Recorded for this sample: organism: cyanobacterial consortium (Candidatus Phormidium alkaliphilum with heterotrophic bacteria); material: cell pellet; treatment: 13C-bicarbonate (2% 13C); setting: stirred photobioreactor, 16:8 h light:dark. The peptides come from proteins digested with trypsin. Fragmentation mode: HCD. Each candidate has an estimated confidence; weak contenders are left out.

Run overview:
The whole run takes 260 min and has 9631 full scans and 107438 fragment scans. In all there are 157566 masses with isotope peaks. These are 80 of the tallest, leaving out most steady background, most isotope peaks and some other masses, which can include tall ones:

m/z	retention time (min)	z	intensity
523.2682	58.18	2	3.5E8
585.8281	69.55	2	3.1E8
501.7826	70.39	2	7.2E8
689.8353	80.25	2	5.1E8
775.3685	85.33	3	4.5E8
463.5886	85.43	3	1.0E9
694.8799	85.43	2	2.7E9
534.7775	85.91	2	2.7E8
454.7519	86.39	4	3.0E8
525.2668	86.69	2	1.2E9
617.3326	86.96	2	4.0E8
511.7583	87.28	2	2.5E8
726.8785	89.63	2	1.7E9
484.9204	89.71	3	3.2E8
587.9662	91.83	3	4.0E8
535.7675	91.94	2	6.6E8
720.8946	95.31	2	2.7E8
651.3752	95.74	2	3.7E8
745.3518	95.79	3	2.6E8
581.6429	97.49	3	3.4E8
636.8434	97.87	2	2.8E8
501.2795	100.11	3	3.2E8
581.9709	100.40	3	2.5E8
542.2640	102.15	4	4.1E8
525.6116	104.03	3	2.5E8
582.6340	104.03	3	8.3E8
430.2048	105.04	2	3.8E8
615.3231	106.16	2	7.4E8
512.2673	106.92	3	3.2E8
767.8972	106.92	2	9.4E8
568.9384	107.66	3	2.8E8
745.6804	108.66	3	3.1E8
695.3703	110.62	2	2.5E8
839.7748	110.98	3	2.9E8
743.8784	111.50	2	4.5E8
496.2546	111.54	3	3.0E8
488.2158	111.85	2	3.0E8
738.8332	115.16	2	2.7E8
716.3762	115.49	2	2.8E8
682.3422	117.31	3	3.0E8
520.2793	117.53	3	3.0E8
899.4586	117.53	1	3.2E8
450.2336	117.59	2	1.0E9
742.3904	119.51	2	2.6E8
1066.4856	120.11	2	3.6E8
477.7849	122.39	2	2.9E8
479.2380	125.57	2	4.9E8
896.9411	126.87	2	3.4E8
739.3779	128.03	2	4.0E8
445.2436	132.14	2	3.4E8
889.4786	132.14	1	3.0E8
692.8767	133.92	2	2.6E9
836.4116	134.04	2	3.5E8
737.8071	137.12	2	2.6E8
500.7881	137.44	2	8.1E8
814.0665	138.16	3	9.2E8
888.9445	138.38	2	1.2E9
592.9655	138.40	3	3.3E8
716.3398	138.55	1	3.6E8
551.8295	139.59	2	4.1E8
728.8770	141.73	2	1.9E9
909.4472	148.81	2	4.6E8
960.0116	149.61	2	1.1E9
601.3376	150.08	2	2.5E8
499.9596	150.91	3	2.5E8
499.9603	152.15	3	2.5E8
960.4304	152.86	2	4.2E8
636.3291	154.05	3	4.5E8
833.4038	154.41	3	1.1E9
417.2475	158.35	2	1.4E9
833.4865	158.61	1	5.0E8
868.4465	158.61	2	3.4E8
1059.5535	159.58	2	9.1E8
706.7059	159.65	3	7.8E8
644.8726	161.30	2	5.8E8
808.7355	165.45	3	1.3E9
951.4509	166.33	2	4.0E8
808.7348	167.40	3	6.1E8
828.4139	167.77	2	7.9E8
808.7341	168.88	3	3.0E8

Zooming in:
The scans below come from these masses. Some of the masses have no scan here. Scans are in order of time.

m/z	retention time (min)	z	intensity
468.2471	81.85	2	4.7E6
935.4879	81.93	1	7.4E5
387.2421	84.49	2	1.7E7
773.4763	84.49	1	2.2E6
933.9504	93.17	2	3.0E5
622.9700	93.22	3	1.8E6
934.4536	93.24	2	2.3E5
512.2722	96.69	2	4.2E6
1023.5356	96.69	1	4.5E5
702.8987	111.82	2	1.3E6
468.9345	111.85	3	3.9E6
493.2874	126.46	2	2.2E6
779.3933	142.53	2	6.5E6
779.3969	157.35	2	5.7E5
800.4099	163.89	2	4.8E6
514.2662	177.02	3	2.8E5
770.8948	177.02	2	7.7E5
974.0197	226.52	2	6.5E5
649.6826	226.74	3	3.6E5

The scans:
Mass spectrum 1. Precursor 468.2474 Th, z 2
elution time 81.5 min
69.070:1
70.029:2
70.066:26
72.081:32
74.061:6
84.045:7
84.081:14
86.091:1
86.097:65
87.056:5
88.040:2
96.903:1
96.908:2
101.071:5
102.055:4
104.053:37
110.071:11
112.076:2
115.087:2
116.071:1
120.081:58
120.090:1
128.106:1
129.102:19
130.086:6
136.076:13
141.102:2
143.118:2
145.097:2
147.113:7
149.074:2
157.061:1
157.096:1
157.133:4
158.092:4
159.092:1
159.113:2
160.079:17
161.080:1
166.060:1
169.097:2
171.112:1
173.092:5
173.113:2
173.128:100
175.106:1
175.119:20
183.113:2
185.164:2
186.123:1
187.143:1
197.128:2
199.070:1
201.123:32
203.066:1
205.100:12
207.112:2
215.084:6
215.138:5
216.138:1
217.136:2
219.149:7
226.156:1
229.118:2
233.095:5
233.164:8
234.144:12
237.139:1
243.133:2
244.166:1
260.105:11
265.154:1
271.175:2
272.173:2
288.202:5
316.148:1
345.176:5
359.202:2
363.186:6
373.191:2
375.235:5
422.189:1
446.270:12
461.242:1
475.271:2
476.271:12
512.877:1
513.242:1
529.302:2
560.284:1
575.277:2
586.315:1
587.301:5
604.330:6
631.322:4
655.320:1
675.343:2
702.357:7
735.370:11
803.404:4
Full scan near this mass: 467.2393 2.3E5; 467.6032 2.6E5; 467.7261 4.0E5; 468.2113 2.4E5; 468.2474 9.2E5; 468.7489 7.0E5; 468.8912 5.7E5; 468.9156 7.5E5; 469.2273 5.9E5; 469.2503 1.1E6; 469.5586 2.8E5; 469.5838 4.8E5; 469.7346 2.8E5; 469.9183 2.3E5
Interpreted peaks:
y1+: 147.113
y2+: 234.144
y3+: 363.186
y4+: 476.271
y5+: 604.330
y6+: 735.370
b2+: 201.123
y1-H2O+: 129.102
y1-NH3+: 130.086
y3-H2O+: 345.176
y5-H2O+: 586.315
y5-NH3+: 587.301
b2-H2O+: 183.113
a2+: 173.128
int. LE-CO: 215.138
int. LE: 243.133
int. MQ: 260.105
int. LMQ: 373.191
imm E-H2O: 84.045
imm K-NH3: 84.081
imm L/I: 86.097
imm Q: 101.071
imm E: 102.055
imm M: 104.053
Peptide: SLMQLESK [very high, 99%]

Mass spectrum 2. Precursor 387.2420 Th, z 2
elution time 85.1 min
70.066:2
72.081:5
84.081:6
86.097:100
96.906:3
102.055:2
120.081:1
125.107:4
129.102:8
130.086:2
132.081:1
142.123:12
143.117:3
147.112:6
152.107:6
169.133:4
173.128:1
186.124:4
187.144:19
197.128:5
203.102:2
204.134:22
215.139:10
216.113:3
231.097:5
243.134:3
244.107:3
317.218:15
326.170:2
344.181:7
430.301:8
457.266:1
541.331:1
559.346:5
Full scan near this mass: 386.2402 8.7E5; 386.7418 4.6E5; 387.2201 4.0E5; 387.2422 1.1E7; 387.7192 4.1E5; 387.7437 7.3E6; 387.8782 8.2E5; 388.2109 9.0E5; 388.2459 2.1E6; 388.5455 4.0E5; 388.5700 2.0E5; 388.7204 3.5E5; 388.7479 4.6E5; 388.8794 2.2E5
Interpreted peaks:
y1+: 147.112
y3+: 317.218
y4+: 430.301
y5+: 559.346
b2+: 215.139
b3+: 344.181
b4+: 457.266
y1-H2O+: 129.102
y1-NH3+: 130.086
y5-H2O+: 541.331
b2-H2O+: 197.128
b3-H2O+: 326.170
a2+: 187.144
int. IE: 243.134
imm V: 72.081
imm K-NH3: 84.081
imm L/I: 86.097
imm E: 102.055
Peptide: TIELVAK [high, 90%]

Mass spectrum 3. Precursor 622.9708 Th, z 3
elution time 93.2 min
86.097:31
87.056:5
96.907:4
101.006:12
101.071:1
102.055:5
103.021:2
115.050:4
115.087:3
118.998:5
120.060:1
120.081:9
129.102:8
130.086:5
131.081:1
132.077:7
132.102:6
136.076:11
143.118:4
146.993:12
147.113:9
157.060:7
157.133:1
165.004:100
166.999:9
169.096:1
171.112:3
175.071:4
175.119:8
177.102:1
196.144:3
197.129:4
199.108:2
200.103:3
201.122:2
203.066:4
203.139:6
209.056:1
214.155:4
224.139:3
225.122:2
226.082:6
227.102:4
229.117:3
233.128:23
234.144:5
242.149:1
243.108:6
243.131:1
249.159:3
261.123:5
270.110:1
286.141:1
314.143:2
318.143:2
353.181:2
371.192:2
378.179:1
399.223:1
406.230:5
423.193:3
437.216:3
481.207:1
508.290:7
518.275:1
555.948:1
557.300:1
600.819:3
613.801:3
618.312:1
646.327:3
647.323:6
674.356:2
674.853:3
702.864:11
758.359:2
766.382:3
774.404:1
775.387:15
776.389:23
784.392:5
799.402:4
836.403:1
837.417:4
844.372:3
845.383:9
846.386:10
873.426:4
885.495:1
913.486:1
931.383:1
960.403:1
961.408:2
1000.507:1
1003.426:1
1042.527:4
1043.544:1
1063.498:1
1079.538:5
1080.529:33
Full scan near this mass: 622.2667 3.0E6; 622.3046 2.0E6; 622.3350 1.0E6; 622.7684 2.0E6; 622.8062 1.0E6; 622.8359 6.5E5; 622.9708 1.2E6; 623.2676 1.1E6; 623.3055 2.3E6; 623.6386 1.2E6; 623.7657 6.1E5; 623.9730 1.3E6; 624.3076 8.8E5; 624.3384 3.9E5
Interpreted peaks:
y1+: 147.113
y2+: 234.144
y4+: 406.230
y6+: 618.312
y7+: 774.404
y11++: 600.819
y12++: 674.356
y13++: 702.864
y14++: 784.392
b2+: 203.066
y1-H2O+: 129.102
y1-NH3+: 130.086
y14-H2O++: 775.387
a2+: 175.071
imm Q: 101.071
imm F: 120.081
imm Y: 136.076
y12++ isotope: 674.853
Peptide: SDPYGFAQQVRPDTASK [very high, 99%]

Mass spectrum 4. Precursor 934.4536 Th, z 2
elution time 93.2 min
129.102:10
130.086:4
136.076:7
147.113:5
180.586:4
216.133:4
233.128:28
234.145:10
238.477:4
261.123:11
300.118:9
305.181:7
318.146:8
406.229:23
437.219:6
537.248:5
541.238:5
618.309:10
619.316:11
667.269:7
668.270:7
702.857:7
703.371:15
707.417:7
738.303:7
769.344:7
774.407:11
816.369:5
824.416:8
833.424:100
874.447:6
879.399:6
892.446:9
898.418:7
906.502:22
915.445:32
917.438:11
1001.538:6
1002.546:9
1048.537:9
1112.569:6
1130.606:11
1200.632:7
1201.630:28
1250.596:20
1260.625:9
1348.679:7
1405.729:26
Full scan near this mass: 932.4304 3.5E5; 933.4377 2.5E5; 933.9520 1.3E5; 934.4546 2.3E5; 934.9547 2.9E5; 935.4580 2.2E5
Interpreted peaks:
y1+: 147.113
y2+: 234.145
y3+: 305.181
y4+: 406.229
y6+: 618.309
y7+: 774.407
y9+: 1001.538
y11+: 1200.632
y13++: 702.857
b3+: 300.118
b6+: 667.269
b7+: 738.303
y1-H2O+: 129.102
y1-NH3+: 130.086
y2-H2O+: 216.133
y10-NH3+: 1112.569
y15-NH3++: 824.416
int. PYG: 318.146
imm Y: 136.076
y6+ isotope: 619.316
b6+ isotope: 668.270
y9+ isotope: 1002.546
y11+ isotope: 1201.630
Peptide: SDPYGFAQQVRPDTASK as its M+1 isotope [moderate, 65%]; or SDPYGFAQ(deam)QVRPDTASK [very low, 35%]
The extra dalton could be deamidation or an isotope peak.

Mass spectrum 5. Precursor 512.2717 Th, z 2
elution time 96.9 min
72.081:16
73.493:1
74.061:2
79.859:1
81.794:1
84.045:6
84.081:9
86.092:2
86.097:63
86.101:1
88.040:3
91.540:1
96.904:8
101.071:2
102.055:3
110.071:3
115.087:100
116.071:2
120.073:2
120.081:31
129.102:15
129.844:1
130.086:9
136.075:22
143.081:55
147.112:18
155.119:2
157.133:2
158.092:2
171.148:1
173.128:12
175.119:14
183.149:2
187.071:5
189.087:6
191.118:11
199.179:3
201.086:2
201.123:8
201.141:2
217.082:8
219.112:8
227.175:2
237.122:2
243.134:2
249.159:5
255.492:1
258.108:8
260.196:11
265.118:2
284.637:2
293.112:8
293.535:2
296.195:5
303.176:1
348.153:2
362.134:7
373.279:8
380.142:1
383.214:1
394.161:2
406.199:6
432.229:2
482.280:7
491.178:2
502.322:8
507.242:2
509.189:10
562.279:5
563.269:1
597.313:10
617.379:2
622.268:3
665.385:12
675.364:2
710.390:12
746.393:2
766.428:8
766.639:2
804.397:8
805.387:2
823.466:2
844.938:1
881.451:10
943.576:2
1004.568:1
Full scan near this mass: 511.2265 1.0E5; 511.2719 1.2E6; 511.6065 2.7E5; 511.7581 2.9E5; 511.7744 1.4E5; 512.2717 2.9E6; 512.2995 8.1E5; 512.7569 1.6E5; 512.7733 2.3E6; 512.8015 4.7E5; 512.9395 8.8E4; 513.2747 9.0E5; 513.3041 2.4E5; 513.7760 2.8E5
Interpreted peaks:
y1+: 147.112
y2+: 260.196
y3+: 373.279
y4+: 502.322
y5+: 665.385
y6+: 766.428
y7+: 881.451
b2+: 143.081
b3+: 258.108
y1-H2O+: 129.102
y1-NH3+: 130.086
y7-H2O++: 432.229
a2+: 115.087
int. AD: 187.071
int. DT-CO: 189.087
int. LL-CO: 199.179
int. DT: 217.082
int. LL: 227.175
int. TY-CO: 237.122
int. EL: 243.134
int. TY: 265.118
int. YE: 293.112
int. DTY-H2O: 362.134
int. DTY: 380.142
int. TYE: 394.161
int. YEL: 406.199
int. TYEL: 507.242
int. DTYE: 509.189
imm T: 74.061
imm E-H2O: 84.045
imm K-NH3: 84.081
imm L/I: 86.097
imm D: 88.040
imm E: 102.055
imm Y: 136.075
Peptide: AADTYELLK [very high, 99%]

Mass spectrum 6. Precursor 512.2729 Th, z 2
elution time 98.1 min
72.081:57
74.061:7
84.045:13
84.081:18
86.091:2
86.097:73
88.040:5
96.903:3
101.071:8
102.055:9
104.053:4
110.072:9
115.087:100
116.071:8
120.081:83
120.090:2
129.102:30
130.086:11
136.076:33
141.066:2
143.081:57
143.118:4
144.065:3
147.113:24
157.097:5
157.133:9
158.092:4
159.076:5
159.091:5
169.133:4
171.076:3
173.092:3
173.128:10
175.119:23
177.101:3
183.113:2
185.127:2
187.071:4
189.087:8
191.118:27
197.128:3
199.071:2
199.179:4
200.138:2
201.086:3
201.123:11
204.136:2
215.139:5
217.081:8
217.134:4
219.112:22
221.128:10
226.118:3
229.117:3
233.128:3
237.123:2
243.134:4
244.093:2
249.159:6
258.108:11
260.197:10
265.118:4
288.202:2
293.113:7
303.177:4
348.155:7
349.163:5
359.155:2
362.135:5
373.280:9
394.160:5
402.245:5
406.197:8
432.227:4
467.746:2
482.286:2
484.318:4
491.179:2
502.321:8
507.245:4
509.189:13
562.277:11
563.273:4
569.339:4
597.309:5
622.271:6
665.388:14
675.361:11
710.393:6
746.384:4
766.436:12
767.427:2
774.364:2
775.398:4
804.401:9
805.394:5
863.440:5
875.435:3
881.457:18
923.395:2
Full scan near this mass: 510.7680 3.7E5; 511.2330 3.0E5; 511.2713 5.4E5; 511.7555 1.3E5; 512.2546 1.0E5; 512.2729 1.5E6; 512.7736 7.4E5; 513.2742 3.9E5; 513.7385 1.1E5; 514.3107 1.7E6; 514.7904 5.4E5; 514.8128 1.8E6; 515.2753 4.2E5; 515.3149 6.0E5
The same precursor as scan 5. Shared peaks include scan 5's b3+, y1+, y2+, y3+, y4+, y5+, y6+ and y7+.
Interpreted peaks:
y1+: 147.113
y2+: 260.197
y3+: 373.280
y4+: 502.321
y5+: 665.388
y6+: 766.436
y7+: 881.457
b2+: 143.081
b3+: 258.108
b4+: 359.155
y1-H2O+: 129.102
y1-NH3+: 130.086
y4-H2O+: 484.318
y7-H2O+: 863.440
y7-H2O++: 432.227
y8-H2O++: 467.746
a2+: 115.087
int. TYE: 394.160
int. YEL: 406.197
int. TYEL: 507.245
int. DTYE: 509.189
imm T: 74.061
imm E-H2O: 84.045
imm K-NH3: 84.081
imm L/I: 86.097
imm D: 88.040
imm E: 102.055
imm Y: 136.076
Peptide: AADTYELLK [very high, 99%]

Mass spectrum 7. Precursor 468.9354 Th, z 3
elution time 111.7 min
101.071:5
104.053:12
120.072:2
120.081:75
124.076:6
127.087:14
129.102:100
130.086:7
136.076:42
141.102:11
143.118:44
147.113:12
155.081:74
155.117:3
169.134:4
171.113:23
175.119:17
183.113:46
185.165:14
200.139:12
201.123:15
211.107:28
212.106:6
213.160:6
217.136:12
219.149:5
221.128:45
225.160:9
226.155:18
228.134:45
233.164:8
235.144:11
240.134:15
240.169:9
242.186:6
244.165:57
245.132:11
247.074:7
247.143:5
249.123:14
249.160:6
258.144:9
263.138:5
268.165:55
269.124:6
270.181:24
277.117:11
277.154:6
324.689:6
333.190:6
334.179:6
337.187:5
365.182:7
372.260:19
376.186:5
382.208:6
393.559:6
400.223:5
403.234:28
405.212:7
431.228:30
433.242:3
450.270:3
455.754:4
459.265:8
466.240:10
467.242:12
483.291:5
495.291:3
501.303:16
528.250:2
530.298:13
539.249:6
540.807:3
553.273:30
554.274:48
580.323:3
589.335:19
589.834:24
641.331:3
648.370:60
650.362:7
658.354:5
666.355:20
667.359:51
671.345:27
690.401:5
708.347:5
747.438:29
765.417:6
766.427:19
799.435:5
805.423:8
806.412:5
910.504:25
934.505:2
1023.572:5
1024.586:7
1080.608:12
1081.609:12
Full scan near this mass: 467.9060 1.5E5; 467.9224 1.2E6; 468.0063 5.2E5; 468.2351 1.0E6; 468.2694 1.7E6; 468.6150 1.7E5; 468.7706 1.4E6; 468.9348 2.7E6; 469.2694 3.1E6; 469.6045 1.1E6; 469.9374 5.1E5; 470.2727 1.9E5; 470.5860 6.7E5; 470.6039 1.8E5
Interpreted peaks:
y1+: 147.113
y2+: 244.165
y3+: 372.260
y4+: 501.303
y5+: 648.370
y5++: 324.689
y6+: 747.438
y7+: 910.504
y7++: 455.754
y9+: 1080.608
y9++: 540.807
y10++: 589.335
b2+: 228.134
b4+: 382.208
b5+: 495.291
b6+: 658.354
y1-H2O+: 129.102
y1-NH3+: 130.086
y2-H2O+: 226.155
y4-H2O+: 483.291
y10-H2O++: 580.323
b2-NH3+: 211.107
b4-NH3+: 365.182
b6-NH3+: 641.331
a2+: 200.139
int. PGL: 268.165
int. NPG: 269.124
int. GLY: 334.179
int. VFE: 376.186
int. FEK: 405.212
int. PGLY: 431.228
int. GLYV: 433.242
int. PGLYV: 530.298
int. YVFE: 539.249
imm F: 120.081
imm Y: 136.076
y10++ isotope: 589.834
y9+ isotope: 1081.609
Peptide: INPGLYVFEKPK [very high, 99%]

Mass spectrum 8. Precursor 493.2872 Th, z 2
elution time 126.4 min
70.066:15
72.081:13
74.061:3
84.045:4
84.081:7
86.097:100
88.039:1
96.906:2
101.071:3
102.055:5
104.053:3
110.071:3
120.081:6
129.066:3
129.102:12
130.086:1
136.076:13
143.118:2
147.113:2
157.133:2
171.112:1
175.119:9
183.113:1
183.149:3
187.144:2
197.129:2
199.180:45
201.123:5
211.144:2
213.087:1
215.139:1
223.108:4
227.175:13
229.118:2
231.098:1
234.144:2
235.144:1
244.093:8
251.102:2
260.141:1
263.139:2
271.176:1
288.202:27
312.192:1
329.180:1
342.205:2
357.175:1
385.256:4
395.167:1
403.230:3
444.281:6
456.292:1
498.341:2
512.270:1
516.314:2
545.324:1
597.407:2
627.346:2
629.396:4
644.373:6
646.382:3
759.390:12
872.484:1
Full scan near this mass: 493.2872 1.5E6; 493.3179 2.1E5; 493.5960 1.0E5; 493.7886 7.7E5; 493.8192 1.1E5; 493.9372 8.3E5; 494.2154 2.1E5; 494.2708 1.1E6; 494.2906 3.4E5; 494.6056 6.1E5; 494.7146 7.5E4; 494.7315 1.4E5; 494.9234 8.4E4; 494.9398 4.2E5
Interpreted peaks:
y1+: 175.119
y2+: 288.202
y3+: 403.230
y4+: 516.314
y5+: 644.373
y7+: 872.484
b2+: 227.175
b3+: 342.205
y2-NH3+: 271.176
y5-NH3+: 627.346
a2+: 199.180
int. LD-CO: 201.123
int. LD: 229.118
int. DQ: 244.093
int. LDQ: 357.175
imm Q-NH3: 84.045
imm L/I: 86.097
imm D: 88.039
imm Q: 101.071
Peptide: LLDQLDIR [very high, 99%]

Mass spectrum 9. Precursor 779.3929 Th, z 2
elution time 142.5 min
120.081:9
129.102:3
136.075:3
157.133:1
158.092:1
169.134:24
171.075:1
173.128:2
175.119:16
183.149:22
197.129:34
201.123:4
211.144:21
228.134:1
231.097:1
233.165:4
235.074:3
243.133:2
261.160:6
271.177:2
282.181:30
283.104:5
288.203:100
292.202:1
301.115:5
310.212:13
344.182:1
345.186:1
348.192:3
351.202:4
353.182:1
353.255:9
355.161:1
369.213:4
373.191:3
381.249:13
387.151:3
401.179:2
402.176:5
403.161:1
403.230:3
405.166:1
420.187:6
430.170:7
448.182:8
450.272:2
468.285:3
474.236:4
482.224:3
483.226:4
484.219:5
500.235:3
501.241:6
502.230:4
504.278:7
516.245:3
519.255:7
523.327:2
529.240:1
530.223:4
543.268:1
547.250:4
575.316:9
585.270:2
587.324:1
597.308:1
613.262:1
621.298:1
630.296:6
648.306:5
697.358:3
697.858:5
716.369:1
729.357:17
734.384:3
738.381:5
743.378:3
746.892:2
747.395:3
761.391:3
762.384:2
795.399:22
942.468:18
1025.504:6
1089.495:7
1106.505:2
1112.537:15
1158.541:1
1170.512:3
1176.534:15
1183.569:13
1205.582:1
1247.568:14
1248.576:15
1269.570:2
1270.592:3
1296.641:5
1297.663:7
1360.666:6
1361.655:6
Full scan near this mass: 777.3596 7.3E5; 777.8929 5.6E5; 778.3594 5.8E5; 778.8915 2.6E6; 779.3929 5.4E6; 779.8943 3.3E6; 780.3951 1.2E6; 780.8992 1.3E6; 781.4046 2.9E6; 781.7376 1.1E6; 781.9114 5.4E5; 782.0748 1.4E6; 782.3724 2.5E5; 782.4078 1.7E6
Interpreted peaks:
y1+: 175.119
y2+: 288.203
y3+: 403.230
y4+: 504.278
y5+: 575.316
y6+: 738.381
y7+: 795.399
y8+: 942.468
y9+: 1089.495
y10+: 1176.534
y11+: 1247.568
y12+: 1360.666
y13++: 729.357
b2+: 197.129
b3+: 310.212
b4+: 381.249
b5+: 468.285
b7+: 762.384
y1-NH3+: 158.092
y2-NH3+: 271.177
y9-CH4SO+: 1025.504
y10-CH4SO+: 1112.537
y11-CH4SO+: 1183.569
y13-CH4SO++: 697.358
b3-H2O+: 292.202
b5-H2O+: 450.272
b6-H2O+: 597.308
b12-CH4SO+: 1205.582
a2+: 169.134
a4+: 353.255
parent-CH4SO++: 746.892
int. PL-CO: 183.149
int. PL: 211.144
int. SM(ox): 235.074
int. PLA: 282.181
int. PLAS: 369.213
int. PLASM(ox): 516.245
imm F: 120.081
imm Y: 136.075
y13-CH4SO++ isotope: 697.858
parent-CH4SO++ isotope: 747.395
y11+ isotope: 1248.576
Peptide: VPLASM(ox)FGYATDIR as its M+1 isotope [very high, 99%]

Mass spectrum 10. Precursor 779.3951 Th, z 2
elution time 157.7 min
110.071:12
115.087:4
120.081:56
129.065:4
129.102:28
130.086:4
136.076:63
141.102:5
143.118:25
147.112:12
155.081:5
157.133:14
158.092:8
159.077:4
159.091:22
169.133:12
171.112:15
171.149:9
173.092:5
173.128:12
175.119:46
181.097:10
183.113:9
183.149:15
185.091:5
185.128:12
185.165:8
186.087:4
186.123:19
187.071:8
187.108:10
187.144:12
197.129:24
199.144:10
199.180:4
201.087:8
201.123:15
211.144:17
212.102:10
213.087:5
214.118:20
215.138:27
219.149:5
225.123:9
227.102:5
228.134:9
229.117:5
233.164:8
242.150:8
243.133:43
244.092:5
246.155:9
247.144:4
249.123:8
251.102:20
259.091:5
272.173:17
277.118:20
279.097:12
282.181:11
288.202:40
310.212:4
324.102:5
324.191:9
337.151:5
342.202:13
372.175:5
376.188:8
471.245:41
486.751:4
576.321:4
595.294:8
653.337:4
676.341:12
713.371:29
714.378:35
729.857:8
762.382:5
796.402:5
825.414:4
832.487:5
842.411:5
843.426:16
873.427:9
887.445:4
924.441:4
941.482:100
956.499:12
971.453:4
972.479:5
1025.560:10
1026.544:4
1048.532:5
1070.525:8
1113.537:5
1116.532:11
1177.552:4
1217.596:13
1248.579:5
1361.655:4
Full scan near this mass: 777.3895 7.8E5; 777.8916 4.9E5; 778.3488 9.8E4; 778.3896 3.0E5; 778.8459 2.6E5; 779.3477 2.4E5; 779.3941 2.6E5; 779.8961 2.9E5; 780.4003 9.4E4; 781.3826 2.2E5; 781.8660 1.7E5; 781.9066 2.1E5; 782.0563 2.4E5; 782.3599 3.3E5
Interpreted peaks:
y1+: 175.119
y2+: 288.202
b2+: 197.129
b3+: 310.212
b7+: 762.382
y1-NH3+: 158.092
a2+: 169.133
int. PLA: 282.181
imm F: 120.081
imm Y: 136.076
Peptide: VPLASM(ox)FGYATDIR as its M+1 isotope [very low, 30%]; or something unlisted [moderate, 70%]

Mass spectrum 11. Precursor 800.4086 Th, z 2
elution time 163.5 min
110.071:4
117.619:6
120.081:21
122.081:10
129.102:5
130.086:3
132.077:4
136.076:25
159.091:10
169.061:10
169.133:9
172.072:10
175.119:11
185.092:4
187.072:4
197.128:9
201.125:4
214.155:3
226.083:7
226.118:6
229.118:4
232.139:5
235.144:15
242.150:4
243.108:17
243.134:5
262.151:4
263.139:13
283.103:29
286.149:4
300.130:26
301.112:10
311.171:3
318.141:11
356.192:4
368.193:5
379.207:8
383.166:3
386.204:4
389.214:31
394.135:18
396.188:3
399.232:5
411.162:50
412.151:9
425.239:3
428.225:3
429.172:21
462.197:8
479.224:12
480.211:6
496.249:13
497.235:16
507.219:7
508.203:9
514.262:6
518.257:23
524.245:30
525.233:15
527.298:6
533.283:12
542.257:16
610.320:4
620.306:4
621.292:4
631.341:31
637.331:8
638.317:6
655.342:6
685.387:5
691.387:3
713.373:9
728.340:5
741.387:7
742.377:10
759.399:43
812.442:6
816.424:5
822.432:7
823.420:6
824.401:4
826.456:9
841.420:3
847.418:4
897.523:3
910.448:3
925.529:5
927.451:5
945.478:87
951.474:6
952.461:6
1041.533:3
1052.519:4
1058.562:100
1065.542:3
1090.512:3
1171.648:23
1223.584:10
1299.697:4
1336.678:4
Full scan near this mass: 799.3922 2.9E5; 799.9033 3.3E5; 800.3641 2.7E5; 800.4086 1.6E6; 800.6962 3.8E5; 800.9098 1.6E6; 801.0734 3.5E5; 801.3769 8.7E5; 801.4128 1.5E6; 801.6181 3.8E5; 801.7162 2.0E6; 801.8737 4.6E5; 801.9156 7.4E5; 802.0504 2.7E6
Interpreted peaks:
y3+: 389.214
y4+: 518.257
y5+: 631.341
y6+: 759.399
y7+: 945.478
y8+: 1058.562
y9+: 1171.648
y10+: 1299.697
b2+: 187.072
b3+: 301.112
b4+: 429.172
b5+: 542.257
b6+: 655.342
b7+: 841.420
y6-H2O+: 741.387
y6-NH3+: 742.377
y8-NH3+: 1041.533
b2-H2O+: 169.061
b3-H2O+: 283.103
b4-H2O+: 411.162
b5-H2O+: 524.245
b5-NH3+: 525.233
b6-H2O+: 637.331
b6-NH3+: 638.317
b7-NH3+: 824.401
b8-H2O+: 951.474
b8-NH3+: 952.461
b9-NH3+: 1065.542
a5+: 514.262
int. GN: 172.072
int. QI-CO: 214.155
int. QI: 242.150
int. NQ: 243.108
int. LE: 243.134
int. ER: 286.149
int. GNQ: 300.130
int. NQI: 356.192
int. LER: 399.232
imm W: 159.091
Peptide: EGNQILWQLERVD [very high, 99%]

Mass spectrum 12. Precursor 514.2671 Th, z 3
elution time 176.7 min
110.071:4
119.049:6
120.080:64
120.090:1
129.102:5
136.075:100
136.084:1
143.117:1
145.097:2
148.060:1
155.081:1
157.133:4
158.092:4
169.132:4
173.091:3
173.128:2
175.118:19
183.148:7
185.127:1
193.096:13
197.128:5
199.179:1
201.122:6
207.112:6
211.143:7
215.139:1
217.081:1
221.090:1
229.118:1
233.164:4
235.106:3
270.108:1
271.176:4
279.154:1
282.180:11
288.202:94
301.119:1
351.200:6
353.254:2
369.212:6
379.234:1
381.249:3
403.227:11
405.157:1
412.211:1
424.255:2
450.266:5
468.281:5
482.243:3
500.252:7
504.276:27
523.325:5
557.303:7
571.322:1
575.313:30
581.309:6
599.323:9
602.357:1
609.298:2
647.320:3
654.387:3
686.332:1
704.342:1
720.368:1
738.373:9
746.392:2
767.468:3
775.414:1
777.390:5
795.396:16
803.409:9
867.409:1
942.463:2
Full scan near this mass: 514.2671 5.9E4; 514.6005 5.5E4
Interpreted peaks:
y1+: 175.118
y2+: 288.202
y3+: 403.227
y4+: 504.276
y5+: 575.313
y6+: 738.373
y7+: 795.396
y8+: 942.463
b2+: 197.128
b4+: 381.249
b5+: 468.281
b6+: 599.323
b7+: 746.392
b8+: 803.409
y1-NH3+: 158.092
y2-NH3+: 271.176
y5-H2O+: 557.303
y5-H2O++: 279.154
y6-H2O+: 720.368
y7-H2O+: 777.390
b5-H2O+: 450.266
b6-H2O+: 581.309
a2+: 169.132
a4+: 353.254
a6+: 571.322
a8+: 775.414
int. AT-CO: 145.097
int. AT-H2O: 155.081
int. LA-CO: 157.133
int. AT: 173.091
int. PL-CO: 183.148
int. LA: 185.127
int. GY-CO: 193.096
int. DI-CO: 201.122
int. YA-CO: 207.112
int. PL: 211.143
int. TD: 217.081
int. GY: 221.090
int. DI: 229.118
int. YA: 235.106
int. PLA: 282.180
int. PLAS: 369.212
int. PLASM: 500.252
int. PLASMF: 647.320
imm F: 120.080
imm Y: 136.075
Peptide: VPLASMFGYATDIR [very high, 99%]

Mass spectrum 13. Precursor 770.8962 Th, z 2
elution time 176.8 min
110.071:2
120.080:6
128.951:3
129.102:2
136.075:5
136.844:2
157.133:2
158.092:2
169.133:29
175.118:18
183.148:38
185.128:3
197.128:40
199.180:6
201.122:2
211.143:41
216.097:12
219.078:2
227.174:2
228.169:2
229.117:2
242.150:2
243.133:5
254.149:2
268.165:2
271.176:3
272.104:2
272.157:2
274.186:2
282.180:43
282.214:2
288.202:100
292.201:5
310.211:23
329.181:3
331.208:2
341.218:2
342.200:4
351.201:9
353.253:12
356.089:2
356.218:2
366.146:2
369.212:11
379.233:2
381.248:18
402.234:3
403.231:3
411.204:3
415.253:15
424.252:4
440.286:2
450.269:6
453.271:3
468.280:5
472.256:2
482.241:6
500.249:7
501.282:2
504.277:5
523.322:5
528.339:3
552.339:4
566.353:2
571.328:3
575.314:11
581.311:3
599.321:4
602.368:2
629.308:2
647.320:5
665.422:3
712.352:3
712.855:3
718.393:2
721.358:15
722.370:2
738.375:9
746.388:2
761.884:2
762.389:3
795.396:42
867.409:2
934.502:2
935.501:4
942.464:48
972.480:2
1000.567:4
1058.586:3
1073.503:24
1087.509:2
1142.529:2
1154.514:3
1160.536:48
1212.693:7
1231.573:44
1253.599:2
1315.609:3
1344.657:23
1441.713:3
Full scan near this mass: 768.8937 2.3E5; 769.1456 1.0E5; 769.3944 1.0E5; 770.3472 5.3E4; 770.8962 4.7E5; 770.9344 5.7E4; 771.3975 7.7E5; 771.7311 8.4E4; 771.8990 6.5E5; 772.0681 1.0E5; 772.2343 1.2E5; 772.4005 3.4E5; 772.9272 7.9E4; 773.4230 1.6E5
Same neutral mass as scan 12, at another charge and at about the same time. Recurring here: that scan's y1+, y2+, y3+, y4+, y5+, y6+, y7+ and y8+.
Interpreted peaks:
y1+: 175.118
y2+: 288.202
y3+: 403.231
y4+: 504.277
y5+: 575.314
y6+: 738.375
y7+: 795.396
y8+: 942.464
y9+: 1073.503
y10+: 1160.536
y11+: 1231.573
y12+: 1344.657
y13+: 1441.713
y13++: 721.358
b2+: 197.128
b3+: 310.211
b4+: 381.248
b5+: 468.280
b6+: 599.321
b7+: 746.388
y1-NH3+: 158.092
y2-NH3+: 271.176
y10-H2O+: 1142.529
y13-H2O++: 712.352
b3-H2O+: 292.201
b5-H2O+: 450.269
b6-H2O+: 581.311
a2+: 169.133
a3+: 282.214
a4+: 353.253
a5+: 440.286
a6+: 571.328
a7+: 718.393
parent-H2O++: 761.884
int. LA-CO: 157.133
int. PL-CO: 183.148
int. LA: 185.128
int. DI-CO: 201.122
int. PL: 211.143
int. SM: 219.078
int. DI: 229.117
int. PLA: 282.180
int. SMF: 366.146
int. PLAS: 369.212
int. PLASM: 500.249
int. PLASMF: 647.320
imm F: 120.080
imm Y: 136.075
y13-H2O++ isotope: 712.855
parent-H2O++ isotope: 762.389
Peptide: VPLASMFGYATDIR [very high, 99%]

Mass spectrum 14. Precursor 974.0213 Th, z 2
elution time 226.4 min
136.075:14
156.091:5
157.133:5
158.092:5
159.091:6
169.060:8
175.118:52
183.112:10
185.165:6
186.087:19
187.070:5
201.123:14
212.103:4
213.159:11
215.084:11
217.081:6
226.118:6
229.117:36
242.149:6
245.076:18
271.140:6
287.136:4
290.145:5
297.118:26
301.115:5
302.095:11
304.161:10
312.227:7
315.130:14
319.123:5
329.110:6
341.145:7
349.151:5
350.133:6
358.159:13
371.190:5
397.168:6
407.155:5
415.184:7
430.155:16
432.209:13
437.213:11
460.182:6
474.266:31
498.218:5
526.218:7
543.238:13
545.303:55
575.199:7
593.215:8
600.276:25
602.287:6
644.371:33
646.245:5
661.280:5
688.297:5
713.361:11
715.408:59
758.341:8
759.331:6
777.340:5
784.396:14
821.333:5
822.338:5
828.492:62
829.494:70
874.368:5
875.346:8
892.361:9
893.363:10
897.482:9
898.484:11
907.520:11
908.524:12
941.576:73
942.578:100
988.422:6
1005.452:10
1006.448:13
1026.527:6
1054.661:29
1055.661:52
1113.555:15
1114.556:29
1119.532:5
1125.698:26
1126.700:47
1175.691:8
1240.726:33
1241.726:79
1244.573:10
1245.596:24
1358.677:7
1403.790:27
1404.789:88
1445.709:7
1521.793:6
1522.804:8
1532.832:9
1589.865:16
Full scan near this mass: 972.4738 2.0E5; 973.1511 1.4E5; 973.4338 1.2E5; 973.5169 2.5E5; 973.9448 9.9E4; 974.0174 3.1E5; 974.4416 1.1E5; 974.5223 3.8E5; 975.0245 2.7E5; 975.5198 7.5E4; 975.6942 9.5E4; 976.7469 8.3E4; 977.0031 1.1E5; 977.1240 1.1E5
Interpreted peaks:
y1+: 175.118
y2+: 304.161
y4+: 474.266
y5+: 545.303
y6+: 644.371
y7+: 715.408
y8+: 828.492
y9+: 941.576
y10+: 1054.661
y11+: 1125.698
y12+: 1240.726
y13+: 1403.790
b2+: 229.117
b3+: 358.159
b4+: 415.184
b5+: 543.238
b7+: 821.333
b8+: 892.361
b9+: 1005.452
y1-NH3+: 158.092
y2-NH3+: 287.136
b4-H2O+: 397.168
b5-NH3+: 526.218
b6-H2O+: 688.297
b8-NH3+: 875.346
b9-NH3+: 988.422
a2+: 201.123
int. AVA: 242.149
int. EGQ-H2O: 297.118
int. DEG: 302.095
int. EGQ: 315.130
int. GQY: 349.151
int. YDA: 350.133
int. AGLE: 371.190
int. QYD: 407.155
int. DEGQ: 430.155
imm Y: 136.075
b7+ isotope: 822.338
y8+ isotope: 829.494
b8+ isotope: 893.363
y9+ isotope: 942.578
b9+ isotope: 1006.448
y10+ isotope: 1055.661
y11+ isotope: 1126.700
y12+ isotope: 1241.726
y13+ isotope: 1404.789
Peptide: LDEGQYDAIILAVAGLER as its M+1 isotope [very high, 99%]

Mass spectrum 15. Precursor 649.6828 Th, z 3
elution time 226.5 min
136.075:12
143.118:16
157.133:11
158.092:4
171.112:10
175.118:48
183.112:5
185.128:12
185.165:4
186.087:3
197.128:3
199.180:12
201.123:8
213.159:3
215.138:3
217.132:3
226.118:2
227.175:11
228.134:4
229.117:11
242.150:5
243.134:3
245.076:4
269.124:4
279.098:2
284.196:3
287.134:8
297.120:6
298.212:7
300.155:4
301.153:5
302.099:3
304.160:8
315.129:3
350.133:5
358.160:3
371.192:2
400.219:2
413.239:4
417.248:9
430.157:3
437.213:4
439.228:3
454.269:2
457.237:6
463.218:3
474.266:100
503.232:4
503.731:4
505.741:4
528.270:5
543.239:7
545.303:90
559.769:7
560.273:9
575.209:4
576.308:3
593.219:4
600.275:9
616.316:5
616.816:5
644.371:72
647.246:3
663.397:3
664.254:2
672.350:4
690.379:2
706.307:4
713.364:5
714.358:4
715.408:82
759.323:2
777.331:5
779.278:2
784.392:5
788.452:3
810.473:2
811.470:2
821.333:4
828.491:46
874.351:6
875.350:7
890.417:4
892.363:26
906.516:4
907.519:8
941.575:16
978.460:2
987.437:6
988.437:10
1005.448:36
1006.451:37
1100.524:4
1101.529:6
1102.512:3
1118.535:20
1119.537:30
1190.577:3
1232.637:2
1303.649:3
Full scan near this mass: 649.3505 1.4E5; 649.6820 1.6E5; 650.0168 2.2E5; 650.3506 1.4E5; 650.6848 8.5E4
Interpreted peaks:
y1+: 175.118
y2+: 304.160
y3+: 417.248
y4+: 474.266
y5+: 545.303
y6+: 644.371
y7+: 715.408
y8+: 828.491
y9+: 941.575
b2+: 229.117
b3+: 358.160
b5+: 543.239
b6+: 706.307
b7+: 821.333
b8+: 892.363
b9+: 1005.448
b10+: 1118.535
y1-NH3+: 158.092
y2-NH3+: 287.134
y3-NH3+: 400.219
y4-NH3+: 457.237
y8-NH3+: 811.470
b8-H2O+: 874.351
b9-H2O+: 987.437
b10-H2O+: 1100.524
a2+: 201.123
int. AV-CO: 143.118
int. AI-CO: 157.133
int. AV: 171.112
int. AI: 185.128
int. GQ: 186.087
int. II-CO: 199.180
int. LE-CO: 215.138
int. II: 227.175
int. VAG: 228.134
int. AVA: 242.150
int. LE: 243.134
int. DE: 245.076
int. YD: 279.098
int. LAV: 284.196
int. EGQ-H2O: 297.120
int. AII: 298.212
int. DAI: 300.155
int. DEG: 302.099
int. EGQ: 315.129
int. YDA: 350.133
int. AGLE: 371.192
int. DAII: 413.239
int. DEGQ: 430.157
int. YDAI: 463.218
imm Y: 136.075
b8-H2O+ isotope: 875.350
b9-H2O+ isotope: 988.437
b9+ isotope: 1006.451
b10-H2O+ isotope: 1101.529
b10+ isotope: 1119.537
Peptide: LDEGQYDAIILAVAGLER as its M+1 isotope [very high, 99%]

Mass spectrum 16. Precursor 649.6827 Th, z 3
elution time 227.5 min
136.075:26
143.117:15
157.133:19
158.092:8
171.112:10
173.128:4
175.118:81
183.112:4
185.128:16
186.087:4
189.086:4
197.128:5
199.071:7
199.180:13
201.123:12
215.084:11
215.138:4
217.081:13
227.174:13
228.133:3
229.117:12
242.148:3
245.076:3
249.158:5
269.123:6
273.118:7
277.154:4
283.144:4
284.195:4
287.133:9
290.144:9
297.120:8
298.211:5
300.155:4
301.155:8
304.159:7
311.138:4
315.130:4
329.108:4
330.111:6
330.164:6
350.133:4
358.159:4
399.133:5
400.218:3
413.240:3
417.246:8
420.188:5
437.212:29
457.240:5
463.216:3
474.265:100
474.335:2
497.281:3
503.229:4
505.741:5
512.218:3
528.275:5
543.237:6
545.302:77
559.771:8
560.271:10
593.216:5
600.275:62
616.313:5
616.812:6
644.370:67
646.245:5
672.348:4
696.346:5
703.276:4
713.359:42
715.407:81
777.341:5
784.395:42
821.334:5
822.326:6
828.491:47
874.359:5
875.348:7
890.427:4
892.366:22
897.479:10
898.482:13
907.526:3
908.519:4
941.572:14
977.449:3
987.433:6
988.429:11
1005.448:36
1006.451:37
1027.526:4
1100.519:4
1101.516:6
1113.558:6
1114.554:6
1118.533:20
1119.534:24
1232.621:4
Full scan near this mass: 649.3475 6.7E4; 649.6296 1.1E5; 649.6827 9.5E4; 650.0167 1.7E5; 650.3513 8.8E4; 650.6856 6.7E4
Interpreted peaks:
y1+: 175.118
y2+: 304.159
y3+: 417.246
y4+: 474.265
y5+: 545.302
y6+: 644.370
y7+: 715.407
y8+: 828.491
y9+: 941.572
b2+: 229.117
b3+: 358.159
b5+: 543.237
b7+: 821.334
b8+: 892.366
b9+: 1005.448
b10+: 1118.533
y1-NH3+: 158.092
y2-NH3+: 287.133
y3-NH3+: 400.218
y4-NH3+: 457.240
y5-NH3+: 528.275
b8-H2O+: 874.359
b9-H2O+: 987.433
b9-NH3+: 988.429
b10-H2O+: 1100.519
b10-NH3+: 1101.516
a2+: 201.123
a3+: 330.164
a9+: 977.449
int. AV-CO: 143.117
int. AI-CO: 157.133
int. AV: 171.112
int. AI: 185.128
int. GQ: 186.087
int. II-CO: 199.180
int. DE-CO: 217.081
int. II: 227.174
int. VAG: 228.133
int. AVA: 242.148
int. DE: 245.076
int. LAV: 284.195
int. EGQ-H2O: 297.120
int. AII: 298.211
int. DAI: 300.155
int. EGQ: 315.130
int. YDA: 350.133
int. DAII: 413.240
int. YDAI: 463.216
imm Y: 136.075
b9+ isotope: 1006.451
b10+ isotope: 1119.534
Peptide: LDEGQYDAIILAVAGLER as its M+1 isotope [very high, 99%]

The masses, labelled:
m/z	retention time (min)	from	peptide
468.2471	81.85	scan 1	SLMQLESK
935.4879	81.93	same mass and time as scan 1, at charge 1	SLMQLESK
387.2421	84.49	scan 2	TIELVAK
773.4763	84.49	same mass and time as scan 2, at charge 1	TIELVAK
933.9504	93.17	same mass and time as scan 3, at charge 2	SDPYGFAQQVRPDTASK
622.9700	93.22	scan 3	SDPYGFAQQVRPDTASK
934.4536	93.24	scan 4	SDPYGFAQQVRPDTASK as its M+1 isotope (uncertain)
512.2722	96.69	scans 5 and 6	AADTYELLK
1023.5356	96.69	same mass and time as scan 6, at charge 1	AADTYELLK
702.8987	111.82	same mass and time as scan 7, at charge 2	INPGLYVFEKPK
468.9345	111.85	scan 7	INPGLYVFEKPK
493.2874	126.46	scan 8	LLDQLDIR
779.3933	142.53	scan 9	VPLASM(ox)FGYATDIR as its M+1 isotope
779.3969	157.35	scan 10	VPLASM(ox)FGYATDIR as its M+1 isotope (only a guess)
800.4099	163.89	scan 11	EGNQILWQLERVD
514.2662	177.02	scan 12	VPLASMFGYATDIR
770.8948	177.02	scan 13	VPLASMFGYATDIR
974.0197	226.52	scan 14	LDEGQYDAIILAVAGLER as its M+1 isotope
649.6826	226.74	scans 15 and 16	LDEGQYDAIILAVAGLER as its M+1 isotope